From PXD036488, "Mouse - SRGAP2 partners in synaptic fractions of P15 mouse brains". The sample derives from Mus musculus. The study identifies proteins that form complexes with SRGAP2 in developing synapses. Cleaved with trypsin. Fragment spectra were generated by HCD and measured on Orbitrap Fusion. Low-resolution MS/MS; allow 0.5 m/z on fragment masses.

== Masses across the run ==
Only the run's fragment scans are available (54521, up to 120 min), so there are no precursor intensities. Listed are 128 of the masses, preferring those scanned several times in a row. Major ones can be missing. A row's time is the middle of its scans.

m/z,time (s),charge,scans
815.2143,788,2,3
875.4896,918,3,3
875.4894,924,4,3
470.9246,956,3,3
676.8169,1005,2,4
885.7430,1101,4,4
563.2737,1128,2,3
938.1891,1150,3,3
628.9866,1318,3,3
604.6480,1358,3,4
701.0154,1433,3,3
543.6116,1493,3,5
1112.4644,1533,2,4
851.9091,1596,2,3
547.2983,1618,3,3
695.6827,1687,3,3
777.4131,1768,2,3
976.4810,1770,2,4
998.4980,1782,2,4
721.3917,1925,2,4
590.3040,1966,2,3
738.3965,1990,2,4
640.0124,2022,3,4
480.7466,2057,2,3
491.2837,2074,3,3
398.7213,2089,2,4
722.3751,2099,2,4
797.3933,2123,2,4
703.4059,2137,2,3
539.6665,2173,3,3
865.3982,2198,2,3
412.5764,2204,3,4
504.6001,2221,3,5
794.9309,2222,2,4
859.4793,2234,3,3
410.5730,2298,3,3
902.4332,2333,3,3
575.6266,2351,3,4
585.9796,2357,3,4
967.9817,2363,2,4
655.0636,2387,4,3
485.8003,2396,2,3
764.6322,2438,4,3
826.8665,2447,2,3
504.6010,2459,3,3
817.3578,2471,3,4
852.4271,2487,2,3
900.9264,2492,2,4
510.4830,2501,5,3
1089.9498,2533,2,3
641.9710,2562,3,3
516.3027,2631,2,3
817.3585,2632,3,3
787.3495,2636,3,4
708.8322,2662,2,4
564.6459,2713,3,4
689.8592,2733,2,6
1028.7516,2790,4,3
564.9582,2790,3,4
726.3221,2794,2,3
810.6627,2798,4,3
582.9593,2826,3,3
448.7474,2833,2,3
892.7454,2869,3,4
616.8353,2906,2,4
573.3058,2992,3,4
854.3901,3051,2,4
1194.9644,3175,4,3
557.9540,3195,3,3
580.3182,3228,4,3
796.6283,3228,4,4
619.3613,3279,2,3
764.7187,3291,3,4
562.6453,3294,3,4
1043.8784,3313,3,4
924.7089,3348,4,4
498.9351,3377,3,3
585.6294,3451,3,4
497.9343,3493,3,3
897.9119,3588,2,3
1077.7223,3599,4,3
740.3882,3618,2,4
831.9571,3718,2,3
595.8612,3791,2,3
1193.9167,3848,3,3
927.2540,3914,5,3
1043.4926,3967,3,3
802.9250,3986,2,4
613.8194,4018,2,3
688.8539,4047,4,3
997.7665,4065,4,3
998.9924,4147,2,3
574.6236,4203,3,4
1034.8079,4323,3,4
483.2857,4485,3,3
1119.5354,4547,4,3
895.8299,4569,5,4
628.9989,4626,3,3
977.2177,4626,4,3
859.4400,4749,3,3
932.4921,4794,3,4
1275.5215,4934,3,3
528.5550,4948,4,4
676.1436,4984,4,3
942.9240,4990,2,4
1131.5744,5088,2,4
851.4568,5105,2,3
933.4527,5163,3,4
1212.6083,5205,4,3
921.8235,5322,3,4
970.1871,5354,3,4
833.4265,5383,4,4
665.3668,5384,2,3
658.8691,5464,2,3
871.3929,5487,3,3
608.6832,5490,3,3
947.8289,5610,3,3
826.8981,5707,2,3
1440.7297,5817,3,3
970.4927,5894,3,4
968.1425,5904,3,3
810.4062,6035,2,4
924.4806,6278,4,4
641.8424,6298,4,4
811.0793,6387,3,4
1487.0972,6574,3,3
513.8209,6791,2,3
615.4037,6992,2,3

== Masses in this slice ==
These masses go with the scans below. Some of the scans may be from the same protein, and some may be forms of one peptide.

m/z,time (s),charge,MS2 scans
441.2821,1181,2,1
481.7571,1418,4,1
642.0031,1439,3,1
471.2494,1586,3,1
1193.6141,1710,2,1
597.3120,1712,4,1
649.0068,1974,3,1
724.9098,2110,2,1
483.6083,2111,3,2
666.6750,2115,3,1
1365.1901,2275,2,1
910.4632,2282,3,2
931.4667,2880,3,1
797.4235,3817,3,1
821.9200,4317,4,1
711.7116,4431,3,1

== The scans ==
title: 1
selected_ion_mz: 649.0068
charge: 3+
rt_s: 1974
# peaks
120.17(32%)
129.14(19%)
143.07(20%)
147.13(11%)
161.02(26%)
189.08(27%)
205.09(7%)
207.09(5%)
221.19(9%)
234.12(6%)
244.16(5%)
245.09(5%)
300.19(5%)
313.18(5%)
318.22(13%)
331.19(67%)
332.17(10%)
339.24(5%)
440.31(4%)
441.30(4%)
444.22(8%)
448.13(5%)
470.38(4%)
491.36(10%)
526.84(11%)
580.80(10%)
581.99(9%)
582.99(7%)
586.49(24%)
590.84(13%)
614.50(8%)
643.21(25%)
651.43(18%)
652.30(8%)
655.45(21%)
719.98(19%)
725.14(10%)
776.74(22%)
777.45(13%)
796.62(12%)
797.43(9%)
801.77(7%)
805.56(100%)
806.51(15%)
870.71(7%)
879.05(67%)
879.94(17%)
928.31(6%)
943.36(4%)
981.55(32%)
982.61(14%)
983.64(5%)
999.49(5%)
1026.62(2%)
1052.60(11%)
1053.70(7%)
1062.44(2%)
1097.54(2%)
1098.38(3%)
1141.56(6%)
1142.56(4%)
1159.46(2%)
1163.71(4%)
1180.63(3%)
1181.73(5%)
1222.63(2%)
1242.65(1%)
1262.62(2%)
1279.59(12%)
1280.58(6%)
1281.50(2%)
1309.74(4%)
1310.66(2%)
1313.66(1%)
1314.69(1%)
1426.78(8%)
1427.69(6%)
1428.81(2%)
Assigned peaks:
mz,ion
147.13,y1+
234.12,y2+
331.19,y3+
444.22,y4+
981.55,y9+
491.36,y9++
1052.60,y10+
526.84,y10++
1180.63,y11+
590.84,y11++
1309.74,y12+
655.45,y12++
719.98,y13++
776.74,y14++
805.56,y15++
879.05,y16++
586.49,y16+++
189.08,b2+
129.14,y1-H2O+
313.18,y3-H2O+
1163.71,y11-NH3+
796.62,y15-H2O++
318.22,b3-H2O+
161.02,a2+
120.17,F immonium
982.61,y9+ M+1
1053.70,y10+ M+1
1310.66,y12+ M+1
Hits:
1. STFGNEEQAPLKQALPSK (very high, 99%)

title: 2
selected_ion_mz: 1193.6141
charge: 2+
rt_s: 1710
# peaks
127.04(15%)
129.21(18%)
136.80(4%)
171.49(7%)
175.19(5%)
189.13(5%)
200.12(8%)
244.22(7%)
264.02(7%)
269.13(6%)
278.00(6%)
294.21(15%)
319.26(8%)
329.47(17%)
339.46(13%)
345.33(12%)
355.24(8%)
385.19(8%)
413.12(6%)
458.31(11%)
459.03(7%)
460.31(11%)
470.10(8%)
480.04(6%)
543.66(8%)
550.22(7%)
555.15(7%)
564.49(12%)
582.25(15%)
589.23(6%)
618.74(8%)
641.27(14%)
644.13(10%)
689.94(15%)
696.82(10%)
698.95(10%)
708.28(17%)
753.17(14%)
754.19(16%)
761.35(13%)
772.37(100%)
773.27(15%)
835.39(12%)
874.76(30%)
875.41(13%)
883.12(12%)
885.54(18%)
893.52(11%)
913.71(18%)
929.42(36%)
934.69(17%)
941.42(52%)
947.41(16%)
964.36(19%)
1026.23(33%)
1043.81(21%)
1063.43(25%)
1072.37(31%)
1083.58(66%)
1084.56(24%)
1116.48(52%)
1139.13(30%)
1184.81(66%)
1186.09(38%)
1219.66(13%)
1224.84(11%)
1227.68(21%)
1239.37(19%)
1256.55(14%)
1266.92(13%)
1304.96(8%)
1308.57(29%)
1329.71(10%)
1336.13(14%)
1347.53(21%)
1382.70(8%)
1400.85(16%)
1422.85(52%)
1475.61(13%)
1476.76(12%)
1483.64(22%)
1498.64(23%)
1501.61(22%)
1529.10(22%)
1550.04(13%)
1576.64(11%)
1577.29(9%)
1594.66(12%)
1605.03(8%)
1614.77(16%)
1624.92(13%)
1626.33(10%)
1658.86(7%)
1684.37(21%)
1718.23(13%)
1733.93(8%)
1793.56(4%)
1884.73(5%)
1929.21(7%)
Against scan 1, this peptide measures about 441.22 Da heavier. The peaks in common include that scan's b2+. Moved by the same mass, divided by the ion's charge: that scan's y3+ to 772.37 (y7+ here), y4+ to 885.54 (y8+ here), y9+ to 1422.85 (y13+ here), y15++ to 1026.23 (y19++ here).
Assigned peaks:
mz,ion
244.22,y2+
460.31,y4+
772.37,y7+
885.54,y8+
1084.56,y10+
1422.85,y13+
1026.23,y19++
189.13,b2+
964.36,b9+
1501.61,b14+
1614.77,b15+
1072.37,b20++
1733.93,y16-NH3+
875.41,b8-H2O+
947.41,b9-NH3+
1483.64,b14-H2O+
1184.81,p-H2O++
773.27,y7+ M+1
Hits:
1. STFGNEEQAPLKQALPSKDTPK (high, 90%)

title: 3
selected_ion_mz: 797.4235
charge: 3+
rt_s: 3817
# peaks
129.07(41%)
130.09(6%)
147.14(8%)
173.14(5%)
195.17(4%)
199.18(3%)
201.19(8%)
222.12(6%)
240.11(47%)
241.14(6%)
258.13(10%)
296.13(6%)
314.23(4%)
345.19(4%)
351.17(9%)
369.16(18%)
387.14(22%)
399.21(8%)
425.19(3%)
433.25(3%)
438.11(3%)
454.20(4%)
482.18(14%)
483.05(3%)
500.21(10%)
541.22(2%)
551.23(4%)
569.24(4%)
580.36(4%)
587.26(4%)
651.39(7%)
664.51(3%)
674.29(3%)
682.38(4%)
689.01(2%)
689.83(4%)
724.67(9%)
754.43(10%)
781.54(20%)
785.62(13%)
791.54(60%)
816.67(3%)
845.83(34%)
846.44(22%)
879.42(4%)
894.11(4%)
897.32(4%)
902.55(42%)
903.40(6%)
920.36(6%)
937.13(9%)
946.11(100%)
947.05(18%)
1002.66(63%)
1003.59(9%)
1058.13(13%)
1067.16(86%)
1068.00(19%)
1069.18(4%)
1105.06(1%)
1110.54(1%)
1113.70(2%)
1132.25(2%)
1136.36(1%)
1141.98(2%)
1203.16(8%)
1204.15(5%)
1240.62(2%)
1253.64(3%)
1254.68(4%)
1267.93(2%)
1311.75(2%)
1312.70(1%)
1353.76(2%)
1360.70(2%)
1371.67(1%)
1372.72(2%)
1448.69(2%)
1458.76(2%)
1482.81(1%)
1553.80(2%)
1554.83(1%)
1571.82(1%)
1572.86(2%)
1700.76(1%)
Assigned peaks:
mz,ion
147.14,y1+
433.25,y4+
580.36,y5+
651.39,y6+
879.42,y8+
1448.69,y13+
724.67,y13++
781.54,y14++
845.83,y15++
902.55,y16++
946.11,y17++
1002.66,y18++
1067.16,y19++
754.43,y20+++
258.13,b2+
387.14,b3+
500.21,b4+
587.26,b5+
351.17,b6++
1240.62,b11+
129.07,y1-H2O+
201.19,y2-NH3+
937.13,y17-H2O++
1058.13,y19-H2O++
240.11,b2-H2O+
369.16,b3-H2O+
482.18,b4-H2O+
569.24,b5-H2O+
682.38,b6-H2O+
1113.70,b20-H2O++
791.54,p-H2O+++
483.05,b4-H2O+ M+1
Hits:
1. EKELSIELANIRDEVAFNTAK (very high, 99%)

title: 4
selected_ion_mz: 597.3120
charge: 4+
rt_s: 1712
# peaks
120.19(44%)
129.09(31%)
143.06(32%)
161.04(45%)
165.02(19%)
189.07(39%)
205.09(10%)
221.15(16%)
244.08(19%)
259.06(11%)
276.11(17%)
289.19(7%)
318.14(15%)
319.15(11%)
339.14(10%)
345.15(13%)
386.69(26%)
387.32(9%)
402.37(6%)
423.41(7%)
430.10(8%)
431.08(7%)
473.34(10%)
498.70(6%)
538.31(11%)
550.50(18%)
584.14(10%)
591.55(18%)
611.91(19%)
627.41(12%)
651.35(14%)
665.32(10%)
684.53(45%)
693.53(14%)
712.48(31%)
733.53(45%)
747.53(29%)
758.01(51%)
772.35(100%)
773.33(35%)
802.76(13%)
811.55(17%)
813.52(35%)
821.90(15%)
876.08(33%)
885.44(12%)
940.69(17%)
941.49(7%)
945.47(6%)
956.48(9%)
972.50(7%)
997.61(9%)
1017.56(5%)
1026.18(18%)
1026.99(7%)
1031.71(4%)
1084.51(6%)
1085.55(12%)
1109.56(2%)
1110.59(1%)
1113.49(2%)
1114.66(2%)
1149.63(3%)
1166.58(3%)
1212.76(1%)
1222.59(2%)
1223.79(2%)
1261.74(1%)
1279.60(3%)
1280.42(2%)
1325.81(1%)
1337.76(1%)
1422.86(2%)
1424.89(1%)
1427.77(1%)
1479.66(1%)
Same neutral mass as scan 2, at another charge and at about the same time. The peaks in common include that scan's b2+, y2+, y7+, y8+, y10+, y13+ and y19++.
Assigned peaks:
mz,ion
244.08,y2+
345.15,y3+
772.35,y7+
386.69,y7++
885.44,y8+
956.48,y9+
1084.51,y10+
1212.76,y11+
1325.81,y12+
1422.86,y13+
498.70,y14+++
811.55,y15++
876.08,y16++
940.69,y17++
627.41,y17+++
997.61,y18++
665.32,y18+++
1026.18,y19++
684.53,y19+++
733.53,y20+++
189.07,b2+
129.09,y1-H2O+
318.14,b3-H2O+
161.04,a2+
747.53,y14++ or b21+++
802.76,y15-H2O++ or y15-NH3++
120.19,F immonium
773.33,y7+ M+1
Hits:
1. STFGNEEQAPLKQALPSKDTPK (very high, 99%)

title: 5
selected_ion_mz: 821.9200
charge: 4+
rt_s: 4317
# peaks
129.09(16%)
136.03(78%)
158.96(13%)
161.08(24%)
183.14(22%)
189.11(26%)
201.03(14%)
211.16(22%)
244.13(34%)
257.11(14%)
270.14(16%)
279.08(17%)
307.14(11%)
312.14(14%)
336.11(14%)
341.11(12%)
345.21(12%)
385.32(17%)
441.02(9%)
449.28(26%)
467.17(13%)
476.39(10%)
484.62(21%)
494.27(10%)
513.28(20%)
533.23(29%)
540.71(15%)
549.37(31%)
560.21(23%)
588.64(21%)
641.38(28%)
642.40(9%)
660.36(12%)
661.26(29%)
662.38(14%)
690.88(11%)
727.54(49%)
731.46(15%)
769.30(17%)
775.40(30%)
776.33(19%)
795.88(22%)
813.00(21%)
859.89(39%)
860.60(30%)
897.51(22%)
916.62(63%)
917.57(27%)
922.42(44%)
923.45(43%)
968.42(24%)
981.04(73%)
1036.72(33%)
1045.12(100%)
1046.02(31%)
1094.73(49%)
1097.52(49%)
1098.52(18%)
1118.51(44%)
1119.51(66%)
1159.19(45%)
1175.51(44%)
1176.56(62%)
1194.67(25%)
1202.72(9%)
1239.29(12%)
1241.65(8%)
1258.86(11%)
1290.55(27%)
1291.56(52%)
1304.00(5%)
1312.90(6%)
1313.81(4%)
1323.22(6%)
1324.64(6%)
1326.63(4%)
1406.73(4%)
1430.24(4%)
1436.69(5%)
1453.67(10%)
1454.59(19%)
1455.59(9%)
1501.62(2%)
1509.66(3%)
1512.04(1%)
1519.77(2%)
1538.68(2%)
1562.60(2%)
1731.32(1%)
Assigned peaks:
mz,ion
533.23,y5+
661.26,y6+
731.46,y12++
795.88,y13++
859.89,y14++
916.62,y15++
981.04,y16++
1045.12,y17++
1094.73,y18++
1159.19,y19++
1194.67,y20++
1258.86,y21++
270.14,b2+
136.03,b2++
513.28,b4+
257.11,b4++
641.38,b5+
769.30,b6+
385.32,b6++
897.51,b7+
449.28,b7++
968.42,b8+
484.62,b8++
1097.52,b9+
549.37,b9++
1324.64,b11+
1453.67,b12+
727.54,b12++
1239.29,b20++
1312.90,b21++
1436.69,b12-NH3+
129.09,a1+
1175.51,b19++ or y10-NH3+
158.96,W immonium
642.40,b5+ M+1
662.38,y6+ M+1
1098.52,b9+ M+1
Hits:
1. RLGWQQQAEVQELQERLQQQFQAESAR (very high, 99%)

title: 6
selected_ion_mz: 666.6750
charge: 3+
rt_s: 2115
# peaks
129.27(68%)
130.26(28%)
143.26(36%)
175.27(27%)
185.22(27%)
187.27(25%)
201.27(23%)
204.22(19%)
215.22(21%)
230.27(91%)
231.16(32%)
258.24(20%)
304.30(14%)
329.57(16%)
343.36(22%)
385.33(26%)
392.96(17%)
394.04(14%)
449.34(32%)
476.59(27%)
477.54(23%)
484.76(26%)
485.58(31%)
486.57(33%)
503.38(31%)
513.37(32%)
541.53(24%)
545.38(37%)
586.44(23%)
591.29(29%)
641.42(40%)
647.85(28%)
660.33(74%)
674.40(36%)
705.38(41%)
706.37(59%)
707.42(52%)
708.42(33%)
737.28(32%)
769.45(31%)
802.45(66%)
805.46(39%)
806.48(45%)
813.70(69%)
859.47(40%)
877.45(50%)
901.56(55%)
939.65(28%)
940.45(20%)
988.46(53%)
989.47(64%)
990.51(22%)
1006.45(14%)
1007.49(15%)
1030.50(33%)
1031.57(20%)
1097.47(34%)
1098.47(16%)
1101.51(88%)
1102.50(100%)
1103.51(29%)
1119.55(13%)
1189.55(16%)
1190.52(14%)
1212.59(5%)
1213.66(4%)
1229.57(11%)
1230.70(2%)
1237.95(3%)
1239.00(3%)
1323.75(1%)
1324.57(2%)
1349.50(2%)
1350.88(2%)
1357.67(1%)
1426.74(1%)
Compared with scan 5, the neutral mass is about 1286.65 Da lighter. Recurring here: that scan's b4+, b5+, b6+, b6++, b7++, b8++, b9+ and b11+.
Assigned peaks:
mz,ion
175.27,y1+
304.30,y2+
545.38,y4+
674.40,y5+
802.45,y6+
901.56,y7+
1030.50,y8+
1101.51,y9+
1229.57,y10+
1357.67,y11+
513.37,b4+
641.42,b5+
769.45,b6+
385.33,b6++
449.34,b7++
484.76,b8++
1097.47,b9+
1324.57,b11+
1212.59,y10-NH3+
129.27,a1+
1031.57,y8+ M+1
1098.47,b9+ M+1
1213.66,y10-NH3+ M+1
1230.70,y10+ M+1
Hits:
1. RLGWQQQAEVQELQER (very high, 99%)

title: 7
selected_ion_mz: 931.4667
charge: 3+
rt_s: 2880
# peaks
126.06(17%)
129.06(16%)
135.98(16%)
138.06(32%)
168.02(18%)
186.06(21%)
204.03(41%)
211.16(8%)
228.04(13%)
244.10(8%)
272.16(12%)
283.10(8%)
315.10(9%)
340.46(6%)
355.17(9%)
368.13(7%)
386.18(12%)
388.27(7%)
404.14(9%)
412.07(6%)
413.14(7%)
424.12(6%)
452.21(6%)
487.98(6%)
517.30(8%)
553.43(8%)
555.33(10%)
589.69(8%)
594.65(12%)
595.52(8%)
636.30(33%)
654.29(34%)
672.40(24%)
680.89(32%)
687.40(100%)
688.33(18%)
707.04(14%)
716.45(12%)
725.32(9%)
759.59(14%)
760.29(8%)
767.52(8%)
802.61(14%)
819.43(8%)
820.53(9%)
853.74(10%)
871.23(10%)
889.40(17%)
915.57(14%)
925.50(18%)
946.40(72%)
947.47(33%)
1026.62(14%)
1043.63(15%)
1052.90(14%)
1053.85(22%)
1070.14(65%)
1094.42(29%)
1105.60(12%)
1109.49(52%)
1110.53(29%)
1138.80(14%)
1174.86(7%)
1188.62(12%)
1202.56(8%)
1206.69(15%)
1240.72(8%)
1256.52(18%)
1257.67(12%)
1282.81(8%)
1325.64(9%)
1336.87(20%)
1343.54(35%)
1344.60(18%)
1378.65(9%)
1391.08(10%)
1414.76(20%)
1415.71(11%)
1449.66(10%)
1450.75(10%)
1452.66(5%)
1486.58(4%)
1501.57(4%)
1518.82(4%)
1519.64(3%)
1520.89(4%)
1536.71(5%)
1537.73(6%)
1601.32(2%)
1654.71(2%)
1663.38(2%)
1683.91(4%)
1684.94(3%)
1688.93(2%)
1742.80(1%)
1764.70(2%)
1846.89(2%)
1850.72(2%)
Assigned peaks:
mz,ion
138.06,y2++
388.27,y3+
687.40,y6+
889.40,y8+
946.40,y9+
1109.49,y10+
555.33,y10++
1256.52,y11+
1343.54,y12+
672.40,y12++
1414.76,y13+
1070.14,y21++
1138.80,y22++
404.14,b5+
517.30,b6+
1105.60,b12+
553.43,b12++
1206.69,b13+
1378.65,b15+
1449.66,b16+
725.32,b16++
1536.71,b17+
1683.91,b18+
1846.89,b19+
1053.85,b22++
129.06,y1-H2O+
1325.64,y12-H2O+
228.04,b3-H2O+
315.10,b4-H2O+
386.18,b5-H2O+
636.30,b7-H2O+
1188.62,b13-H2O+
680.89,b15-H2O++
716.45,b16-H2O++
1518.82,b17-H2O+
654.29,b7+ or b14++
925.50,p-H2O+++
135.98,Y immonium
688.33,y6+ M+1
947.47,y9+ M+1
1110.53,y10+ M+1
1257.67,y11+ M+1
1344.60,y12+ M+1
1415.71,y13+ M+1
1450.75,b16+ M+1
1519.64,b17-H2O+ M+1
1684.94,b18+ M+1
Hits:
1. SSASAIHPPGSLTTAASFYGSDPSDLKK (very high, 99%)

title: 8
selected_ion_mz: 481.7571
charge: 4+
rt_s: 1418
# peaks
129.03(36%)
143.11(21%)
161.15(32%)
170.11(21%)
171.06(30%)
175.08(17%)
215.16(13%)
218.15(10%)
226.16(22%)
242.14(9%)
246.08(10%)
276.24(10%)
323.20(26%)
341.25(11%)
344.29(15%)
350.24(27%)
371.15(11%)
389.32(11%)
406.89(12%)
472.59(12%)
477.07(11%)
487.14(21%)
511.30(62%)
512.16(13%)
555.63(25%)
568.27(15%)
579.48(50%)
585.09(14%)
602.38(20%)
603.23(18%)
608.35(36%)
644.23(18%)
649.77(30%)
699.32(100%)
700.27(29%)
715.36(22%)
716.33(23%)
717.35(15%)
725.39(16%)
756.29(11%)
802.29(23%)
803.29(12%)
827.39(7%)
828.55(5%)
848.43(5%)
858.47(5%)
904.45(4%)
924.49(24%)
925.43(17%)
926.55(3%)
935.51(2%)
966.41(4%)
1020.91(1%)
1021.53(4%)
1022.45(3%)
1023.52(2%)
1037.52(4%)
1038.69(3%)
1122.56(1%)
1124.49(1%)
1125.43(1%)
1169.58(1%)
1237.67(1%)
Assigned peaks:
mz,ion
175.08,y1+
246.08,y2+
487.14,y4+
602.38,y5+
699.32,y6+
350.24,y6++
827.39,y7+
924.49,y8+
1021.53,y9+
511.30,y9++
585.09,y10++
649.77,y11++
555.63,y14+++
579.48,y15+++
608.35,y16+++
756.29,b7+
171.06,b2-H2O+
242.14,b3-H2O+
161.15,a2+
341.25,y9+++ or y6-H2O++
700.27,y6+ M+1
925.43,y8+ M+1
1022.45,y9+ M+1
Hits:
1. TSAPRNEFPPKPDLQAR (very high, 99%)

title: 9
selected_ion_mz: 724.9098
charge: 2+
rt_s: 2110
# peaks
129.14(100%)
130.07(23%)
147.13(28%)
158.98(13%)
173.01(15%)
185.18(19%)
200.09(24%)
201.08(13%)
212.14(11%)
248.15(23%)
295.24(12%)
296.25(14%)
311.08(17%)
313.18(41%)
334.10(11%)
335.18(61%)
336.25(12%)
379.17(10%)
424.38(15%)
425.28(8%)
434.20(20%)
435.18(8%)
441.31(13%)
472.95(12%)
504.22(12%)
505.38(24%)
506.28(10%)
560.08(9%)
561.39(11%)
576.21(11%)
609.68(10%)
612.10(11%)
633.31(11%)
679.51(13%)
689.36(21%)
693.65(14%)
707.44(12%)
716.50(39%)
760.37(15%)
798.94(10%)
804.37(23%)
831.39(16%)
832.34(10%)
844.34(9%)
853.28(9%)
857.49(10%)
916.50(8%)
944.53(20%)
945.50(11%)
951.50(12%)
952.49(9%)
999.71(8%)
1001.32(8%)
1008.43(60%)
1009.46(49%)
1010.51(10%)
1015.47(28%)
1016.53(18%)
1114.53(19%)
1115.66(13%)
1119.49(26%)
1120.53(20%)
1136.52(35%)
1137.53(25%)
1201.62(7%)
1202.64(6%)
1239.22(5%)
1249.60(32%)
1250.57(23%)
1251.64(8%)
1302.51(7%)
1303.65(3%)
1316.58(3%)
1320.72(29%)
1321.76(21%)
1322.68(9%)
Assigned peaks:
mz,ion
147.13,y1+
248.15,y2+
335.18,y3+
434.20,y4+
505.38,y5+
689.36,y7+
804.37,y8+
951.50,y9+
1008.43,y10+
1136.52,y11+
1249.60,y12+
1320.72,y13+
200.09,b2+
313.18,b3+
441.31,b4+
760.37,b7+
831.39,b8+
944.53,b9+
1015.47,b10+
1114.53,b11+
1201.62,b12+
129.14,y1-H2O+
1119.49,y11-NH3+
295.24,b3-H2O+
916.50,a9+
435.18,y4+ M+1
506.28,y5+ M+1
832.34,b8+ M+1
945.50,b9+ M+1
952.49,y9+ M+1
1016.53,b10+ M+1
1115.66,b11+ M+1
1120.53,y11-NH3+ M+1
1137.53,y11+ M+1
1202.64,b12+ M+1
1250.57,y12+ M+1
1321.76,y13+ M+1
Hits:
1. KAIQGFDALAVSTK (very high, 99%)

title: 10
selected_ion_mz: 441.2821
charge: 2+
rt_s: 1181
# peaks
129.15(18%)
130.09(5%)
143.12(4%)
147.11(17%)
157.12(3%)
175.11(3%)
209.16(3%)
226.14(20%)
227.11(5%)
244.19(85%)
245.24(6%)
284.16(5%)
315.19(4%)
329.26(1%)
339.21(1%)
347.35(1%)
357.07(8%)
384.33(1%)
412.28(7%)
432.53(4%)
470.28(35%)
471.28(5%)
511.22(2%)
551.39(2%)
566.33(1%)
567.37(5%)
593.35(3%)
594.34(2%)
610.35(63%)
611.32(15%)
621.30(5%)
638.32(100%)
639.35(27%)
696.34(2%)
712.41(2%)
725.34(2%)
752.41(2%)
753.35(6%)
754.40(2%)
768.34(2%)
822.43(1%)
Assigned peaks:
mz,ion
147.11,y1+
244.19,y2+
315.19,y3+
412.28,y4+
638.32,y6+
357.07,b3+
470.28,b4+
567.37,b5+
284.16,b5++
339.21,b3-H2O+
129.15,a1+
329.26,a3+
610.35,a6+
226.14,b2-H2O+ or y2-H2O+
471.28,b4+ M+1
639.35,y6+ M+1
Hits:
1. RSLLPAPK (very high, 99%)

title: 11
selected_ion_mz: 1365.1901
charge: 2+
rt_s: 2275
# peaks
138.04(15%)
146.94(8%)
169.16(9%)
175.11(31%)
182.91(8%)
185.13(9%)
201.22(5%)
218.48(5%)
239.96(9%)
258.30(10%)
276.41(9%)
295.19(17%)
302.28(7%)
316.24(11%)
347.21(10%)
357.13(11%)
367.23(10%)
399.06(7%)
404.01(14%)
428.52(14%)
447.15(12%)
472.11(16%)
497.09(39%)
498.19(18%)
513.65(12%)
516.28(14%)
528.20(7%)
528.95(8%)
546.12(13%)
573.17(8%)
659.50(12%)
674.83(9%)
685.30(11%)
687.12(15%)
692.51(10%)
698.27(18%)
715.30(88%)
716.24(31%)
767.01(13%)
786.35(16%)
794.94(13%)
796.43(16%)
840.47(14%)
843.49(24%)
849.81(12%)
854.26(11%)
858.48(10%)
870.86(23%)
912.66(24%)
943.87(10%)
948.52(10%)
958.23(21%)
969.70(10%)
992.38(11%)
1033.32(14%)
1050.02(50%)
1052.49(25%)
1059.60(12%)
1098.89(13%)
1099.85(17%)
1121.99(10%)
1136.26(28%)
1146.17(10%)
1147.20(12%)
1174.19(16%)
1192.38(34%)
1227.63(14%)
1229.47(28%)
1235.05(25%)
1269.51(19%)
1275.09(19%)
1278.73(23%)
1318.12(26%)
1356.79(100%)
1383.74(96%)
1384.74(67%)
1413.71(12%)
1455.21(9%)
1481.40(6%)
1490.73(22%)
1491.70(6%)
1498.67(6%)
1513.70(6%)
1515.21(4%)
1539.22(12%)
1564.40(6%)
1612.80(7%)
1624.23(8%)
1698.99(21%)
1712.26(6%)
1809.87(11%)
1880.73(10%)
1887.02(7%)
Assigned peaks:
mz,ion
715.30,y6+
843.49,y7+
1383.74,y12+
1498.67,y13+
1698.99,y15+
1050.02,y19++
1887.02,b19+
1227.63,b24++
1052.49,y9-NH3+
1809.87,y16-NH3+
357.13,b4-H2O+
347.21,a4+
175.11,y1+ or b2+
716.24,y6+ M+1
1384.74,y12+ M+1
Hits:
1. SSSISAVPSSQSLDSVQPEQSRPVTR (high, 90%)

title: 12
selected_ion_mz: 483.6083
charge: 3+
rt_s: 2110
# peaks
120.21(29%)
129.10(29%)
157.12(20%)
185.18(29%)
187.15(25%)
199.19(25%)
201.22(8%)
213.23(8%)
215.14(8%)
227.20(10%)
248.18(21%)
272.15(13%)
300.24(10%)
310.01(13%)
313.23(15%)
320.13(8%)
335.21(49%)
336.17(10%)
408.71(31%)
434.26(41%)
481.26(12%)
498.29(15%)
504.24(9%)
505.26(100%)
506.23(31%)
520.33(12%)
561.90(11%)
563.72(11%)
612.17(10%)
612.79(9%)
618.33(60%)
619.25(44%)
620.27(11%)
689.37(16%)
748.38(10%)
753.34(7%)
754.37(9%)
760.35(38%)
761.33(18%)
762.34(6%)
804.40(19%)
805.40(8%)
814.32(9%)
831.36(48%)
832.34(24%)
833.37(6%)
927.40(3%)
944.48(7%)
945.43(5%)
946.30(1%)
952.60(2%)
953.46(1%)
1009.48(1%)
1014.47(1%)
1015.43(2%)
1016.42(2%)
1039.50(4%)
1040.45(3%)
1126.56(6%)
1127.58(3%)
Same neutral mass as scan 9, in a different charge state and at about the same time. Shared peaks include scan 9's b9+, b10+, y2+, y3+, y4+, y5+, y7+ and y8+.
Assigned peaks:
mz,ion
248.18,y2+
335.21,y3+
434.26,y4+
505.26,y5+
618.33,y6+
689.37,y7+
804.40,y8+
313.23,b3+
157.12,b3++
498.29,b5+
760.35,b7+
831.36,b8+
944.48,b9+
1015.43,b10+
129.10,y1-H2O+
481.26,b5-NH3+
927.40,b9-NH3+
506.23,y5+ M+1
761.33,b7+ M+1
805.40,y8+ M+1
832.34,b8+ M+1
945.43,b9+ M+1
1016.42,b10+ M+1
Hits:
1. KAIQGFDALAVSTK (very high, 99%)

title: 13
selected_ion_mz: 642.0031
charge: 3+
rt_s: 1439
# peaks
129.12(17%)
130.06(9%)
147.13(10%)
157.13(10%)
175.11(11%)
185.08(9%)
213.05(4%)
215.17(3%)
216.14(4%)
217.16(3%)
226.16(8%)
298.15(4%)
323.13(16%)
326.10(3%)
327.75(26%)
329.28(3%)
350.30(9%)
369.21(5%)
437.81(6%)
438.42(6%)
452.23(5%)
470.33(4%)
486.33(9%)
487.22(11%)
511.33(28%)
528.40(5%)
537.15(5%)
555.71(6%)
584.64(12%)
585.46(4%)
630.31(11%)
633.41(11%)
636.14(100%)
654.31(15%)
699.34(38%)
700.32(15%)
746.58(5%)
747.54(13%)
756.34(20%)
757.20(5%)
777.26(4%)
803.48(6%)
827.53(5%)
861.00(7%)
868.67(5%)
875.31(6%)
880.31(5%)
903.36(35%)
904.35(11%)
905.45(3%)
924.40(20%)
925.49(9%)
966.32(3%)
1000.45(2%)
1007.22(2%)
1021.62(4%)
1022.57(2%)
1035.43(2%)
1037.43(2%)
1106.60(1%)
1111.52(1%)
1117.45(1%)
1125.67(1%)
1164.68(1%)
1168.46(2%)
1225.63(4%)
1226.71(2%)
Same neutral mass as scan 8, in a different charge state and at about the same time. The peaks in common include that scan's y4+, y6+, y6++, y7+, y8+, y9+, y9++ and y10++.
Assigned peaks:
mz,ion
175.11,y1+
487.22,y4+
699.34,y6+
350.30,y6++
827.53,y7+
924.40,y8+
1021.62,y9+
511.33,y9++
584.64,y10++
868.67,y15++
756.34,b7+
903.36,b8+
452.23,b8++
1000.45,b9+
1225.63,b11+
157.13,y1-H2O+
636.14,p-H2O+++
700.32,y6+ M+1
757.20,b7+ M+1
904.35,b8+ M+1
925.49,y8+ M+1
1022.57,y9+ M+1
1226.71,b11+ M+1
Hits:
1. TSAPRNEFPPKPDLQAR (very high, 98%)

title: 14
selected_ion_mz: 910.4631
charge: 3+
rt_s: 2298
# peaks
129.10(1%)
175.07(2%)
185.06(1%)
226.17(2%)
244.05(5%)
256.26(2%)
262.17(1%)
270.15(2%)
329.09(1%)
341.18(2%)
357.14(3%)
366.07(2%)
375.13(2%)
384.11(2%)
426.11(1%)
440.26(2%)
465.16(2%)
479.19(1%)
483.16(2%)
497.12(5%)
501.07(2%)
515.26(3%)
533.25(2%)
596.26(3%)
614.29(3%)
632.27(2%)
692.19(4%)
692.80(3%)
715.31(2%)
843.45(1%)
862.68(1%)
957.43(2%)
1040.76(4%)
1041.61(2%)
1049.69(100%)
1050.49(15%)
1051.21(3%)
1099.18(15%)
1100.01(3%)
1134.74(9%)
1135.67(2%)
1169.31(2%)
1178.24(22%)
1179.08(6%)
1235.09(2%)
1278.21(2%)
Assigned peaks:
mz,ion
957.43,y17++
1049.69,y19++
1099.18,y20++
1134.74,y21++
632.27,b7+
1040.76,y19-H2O++
244.05,b3-H2O+
515.26,b6-H2O+
614.29,b7-H2O+
1178.24,b23++ or y22++
Hits:
1. SSSISAVPSSQSLDSVQPEQSRPVTR (high, 90%)

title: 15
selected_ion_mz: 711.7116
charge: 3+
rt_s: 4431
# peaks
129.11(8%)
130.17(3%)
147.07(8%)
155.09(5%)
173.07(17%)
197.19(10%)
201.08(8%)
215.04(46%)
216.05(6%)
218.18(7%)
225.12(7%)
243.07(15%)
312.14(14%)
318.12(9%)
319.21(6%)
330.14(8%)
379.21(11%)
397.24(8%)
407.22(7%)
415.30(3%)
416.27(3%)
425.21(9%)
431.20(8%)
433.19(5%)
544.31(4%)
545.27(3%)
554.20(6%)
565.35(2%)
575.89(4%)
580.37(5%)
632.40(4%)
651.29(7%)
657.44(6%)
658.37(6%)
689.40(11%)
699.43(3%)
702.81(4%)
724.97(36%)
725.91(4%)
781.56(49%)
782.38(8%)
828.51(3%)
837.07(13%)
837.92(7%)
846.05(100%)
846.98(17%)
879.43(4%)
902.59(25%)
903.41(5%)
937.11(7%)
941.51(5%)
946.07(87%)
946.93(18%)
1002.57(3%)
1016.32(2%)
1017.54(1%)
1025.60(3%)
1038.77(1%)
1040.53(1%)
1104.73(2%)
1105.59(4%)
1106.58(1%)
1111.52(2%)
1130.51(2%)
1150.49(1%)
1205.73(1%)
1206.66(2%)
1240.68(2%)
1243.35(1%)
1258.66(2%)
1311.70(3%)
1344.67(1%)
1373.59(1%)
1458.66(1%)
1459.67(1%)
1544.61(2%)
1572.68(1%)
Against scan 3, this peptide measures about 257.14 Da lighter. The peaks in common include scan 3's y6+, y8+, y13++, y14++, y15++, y16++, y17++ and y18++. Moved by the same mass: scan 3's b4+ to 243.07 (b2+ here), b5+ to 330.14 (b3+ here).
Assigned peaks:
mz,ion
147.07,y1+
218.18,y2+
433.19,y4+
580.37,y5+
651.29,y6+
879.43,y8+
1150.49,y10+
575.89,y10++
632.40,y11++
689.40,y12++
724.97,y13++
781.56,y14++
846.05,y15++
902.59,y16++
946.07,y17++
1002.57,y18++
243.07,b2+
330.14,b3+
129.11,y1-H2O+
201.08,y2-NH3+
837.07,y15-H2O++
937.11,y17-H2O++
225.12,b2-H2O+
312.14,b3-H2O+
425.21,b4-H2O+
554.20,b5-H2O+
215.04,a2+
544.31,a5+
Hits:
1. ELSIELANIRDEVAFNTAK (very high, 99%)

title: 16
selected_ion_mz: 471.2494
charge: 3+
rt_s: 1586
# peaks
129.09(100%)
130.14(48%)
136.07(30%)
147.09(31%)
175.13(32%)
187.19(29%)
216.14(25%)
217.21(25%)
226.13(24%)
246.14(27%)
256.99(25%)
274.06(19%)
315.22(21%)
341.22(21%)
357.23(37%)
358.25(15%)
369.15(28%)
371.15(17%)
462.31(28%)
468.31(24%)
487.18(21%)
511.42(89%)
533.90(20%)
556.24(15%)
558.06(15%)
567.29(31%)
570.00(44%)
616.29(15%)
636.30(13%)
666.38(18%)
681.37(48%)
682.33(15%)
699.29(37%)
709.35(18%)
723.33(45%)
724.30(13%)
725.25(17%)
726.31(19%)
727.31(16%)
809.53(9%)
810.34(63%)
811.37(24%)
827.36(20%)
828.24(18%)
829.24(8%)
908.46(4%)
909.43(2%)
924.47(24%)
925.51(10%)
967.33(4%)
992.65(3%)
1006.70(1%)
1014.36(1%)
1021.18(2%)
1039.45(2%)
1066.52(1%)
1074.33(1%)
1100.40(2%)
Compared with scan 13, this peptide measures about 512.26 Da lighter. Shared peaks include that scan's y1+, y4+, y6+, y7+, y8+ and y9++.
Assigned peaks:
mz,ion
175.13,y1+
246.14,y2+
487.18,y4+
699.29,y6+
827.36,y7+
924.47,y8+
511.42,y9++
357.23,b6++
810.34,b7+
226.13,b2-H2O+
567.29,b5-H2O+
908.46,b8-NH3+
216.14,a2+
341.22,y6-H2O++ or y9+++
811.37,b7+ M+1
909.43,b8-NH3+ M+1
925.51,y8+ M+1
Hits:
1. NEFPPKPDLQAR (very high, 99%)

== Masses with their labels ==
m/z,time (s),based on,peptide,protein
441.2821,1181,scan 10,RSLLPAPK,Mtus2
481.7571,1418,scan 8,TSAPRNEFPPKPDLQAR,Mtus2
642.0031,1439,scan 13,TSAPRNEFPPKPDLQAR,Mtus2
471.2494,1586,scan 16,NEFPPKPDLQAR,Mtus2
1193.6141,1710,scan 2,STFGNEEQAPLKQALPSKDTPK,Mtus2
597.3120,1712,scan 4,STFGNEEQAPLKQALPSKDTPK,Mtus2
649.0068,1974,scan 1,STFGNEEQAPLKQALPSK,Mtus2
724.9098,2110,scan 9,KAIQGFDALAVSTK,Mtus2
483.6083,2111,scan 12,KAIQGFDALAVSTK,Mtus2
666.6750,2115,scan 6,RLGWQQQAEVQELQER,Mtus2
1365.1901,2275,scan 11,SSSISAVPSSQSLDSVQPEQSRPVTR,Mtus2
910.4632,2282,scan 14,SSSISAVPSSQSLDSVQPEQSRPVTR,Mtus2
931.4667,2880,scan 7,SSASAIHPPGSLTTAASFYGSDPSDLKK,Mtus2
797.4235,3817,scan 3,EKELSIELANIRDEVAFNTAK,Mtus2
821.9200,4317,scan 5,RLGWQQQAEVQELQERLQQQFQAESAR,Mtus2
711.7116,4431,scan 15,ELSIELANIRDEVAFNTAK,Mtus2

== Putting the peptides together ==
- Scans 1, 2, 3, 4, 5, 6, 7, 8, 9, 10, 11, 12, 13, 14, 15 and 16: 12 peptides of Microtubule-associated tumor suppressor candidate 2 homolog (Mtus2, Q3UHD3). These scans cover residues 777-804, 841-888, 906-913, 959-975, 1005-1018, 1031-1051 and 1072-1098 of its 1353 residues.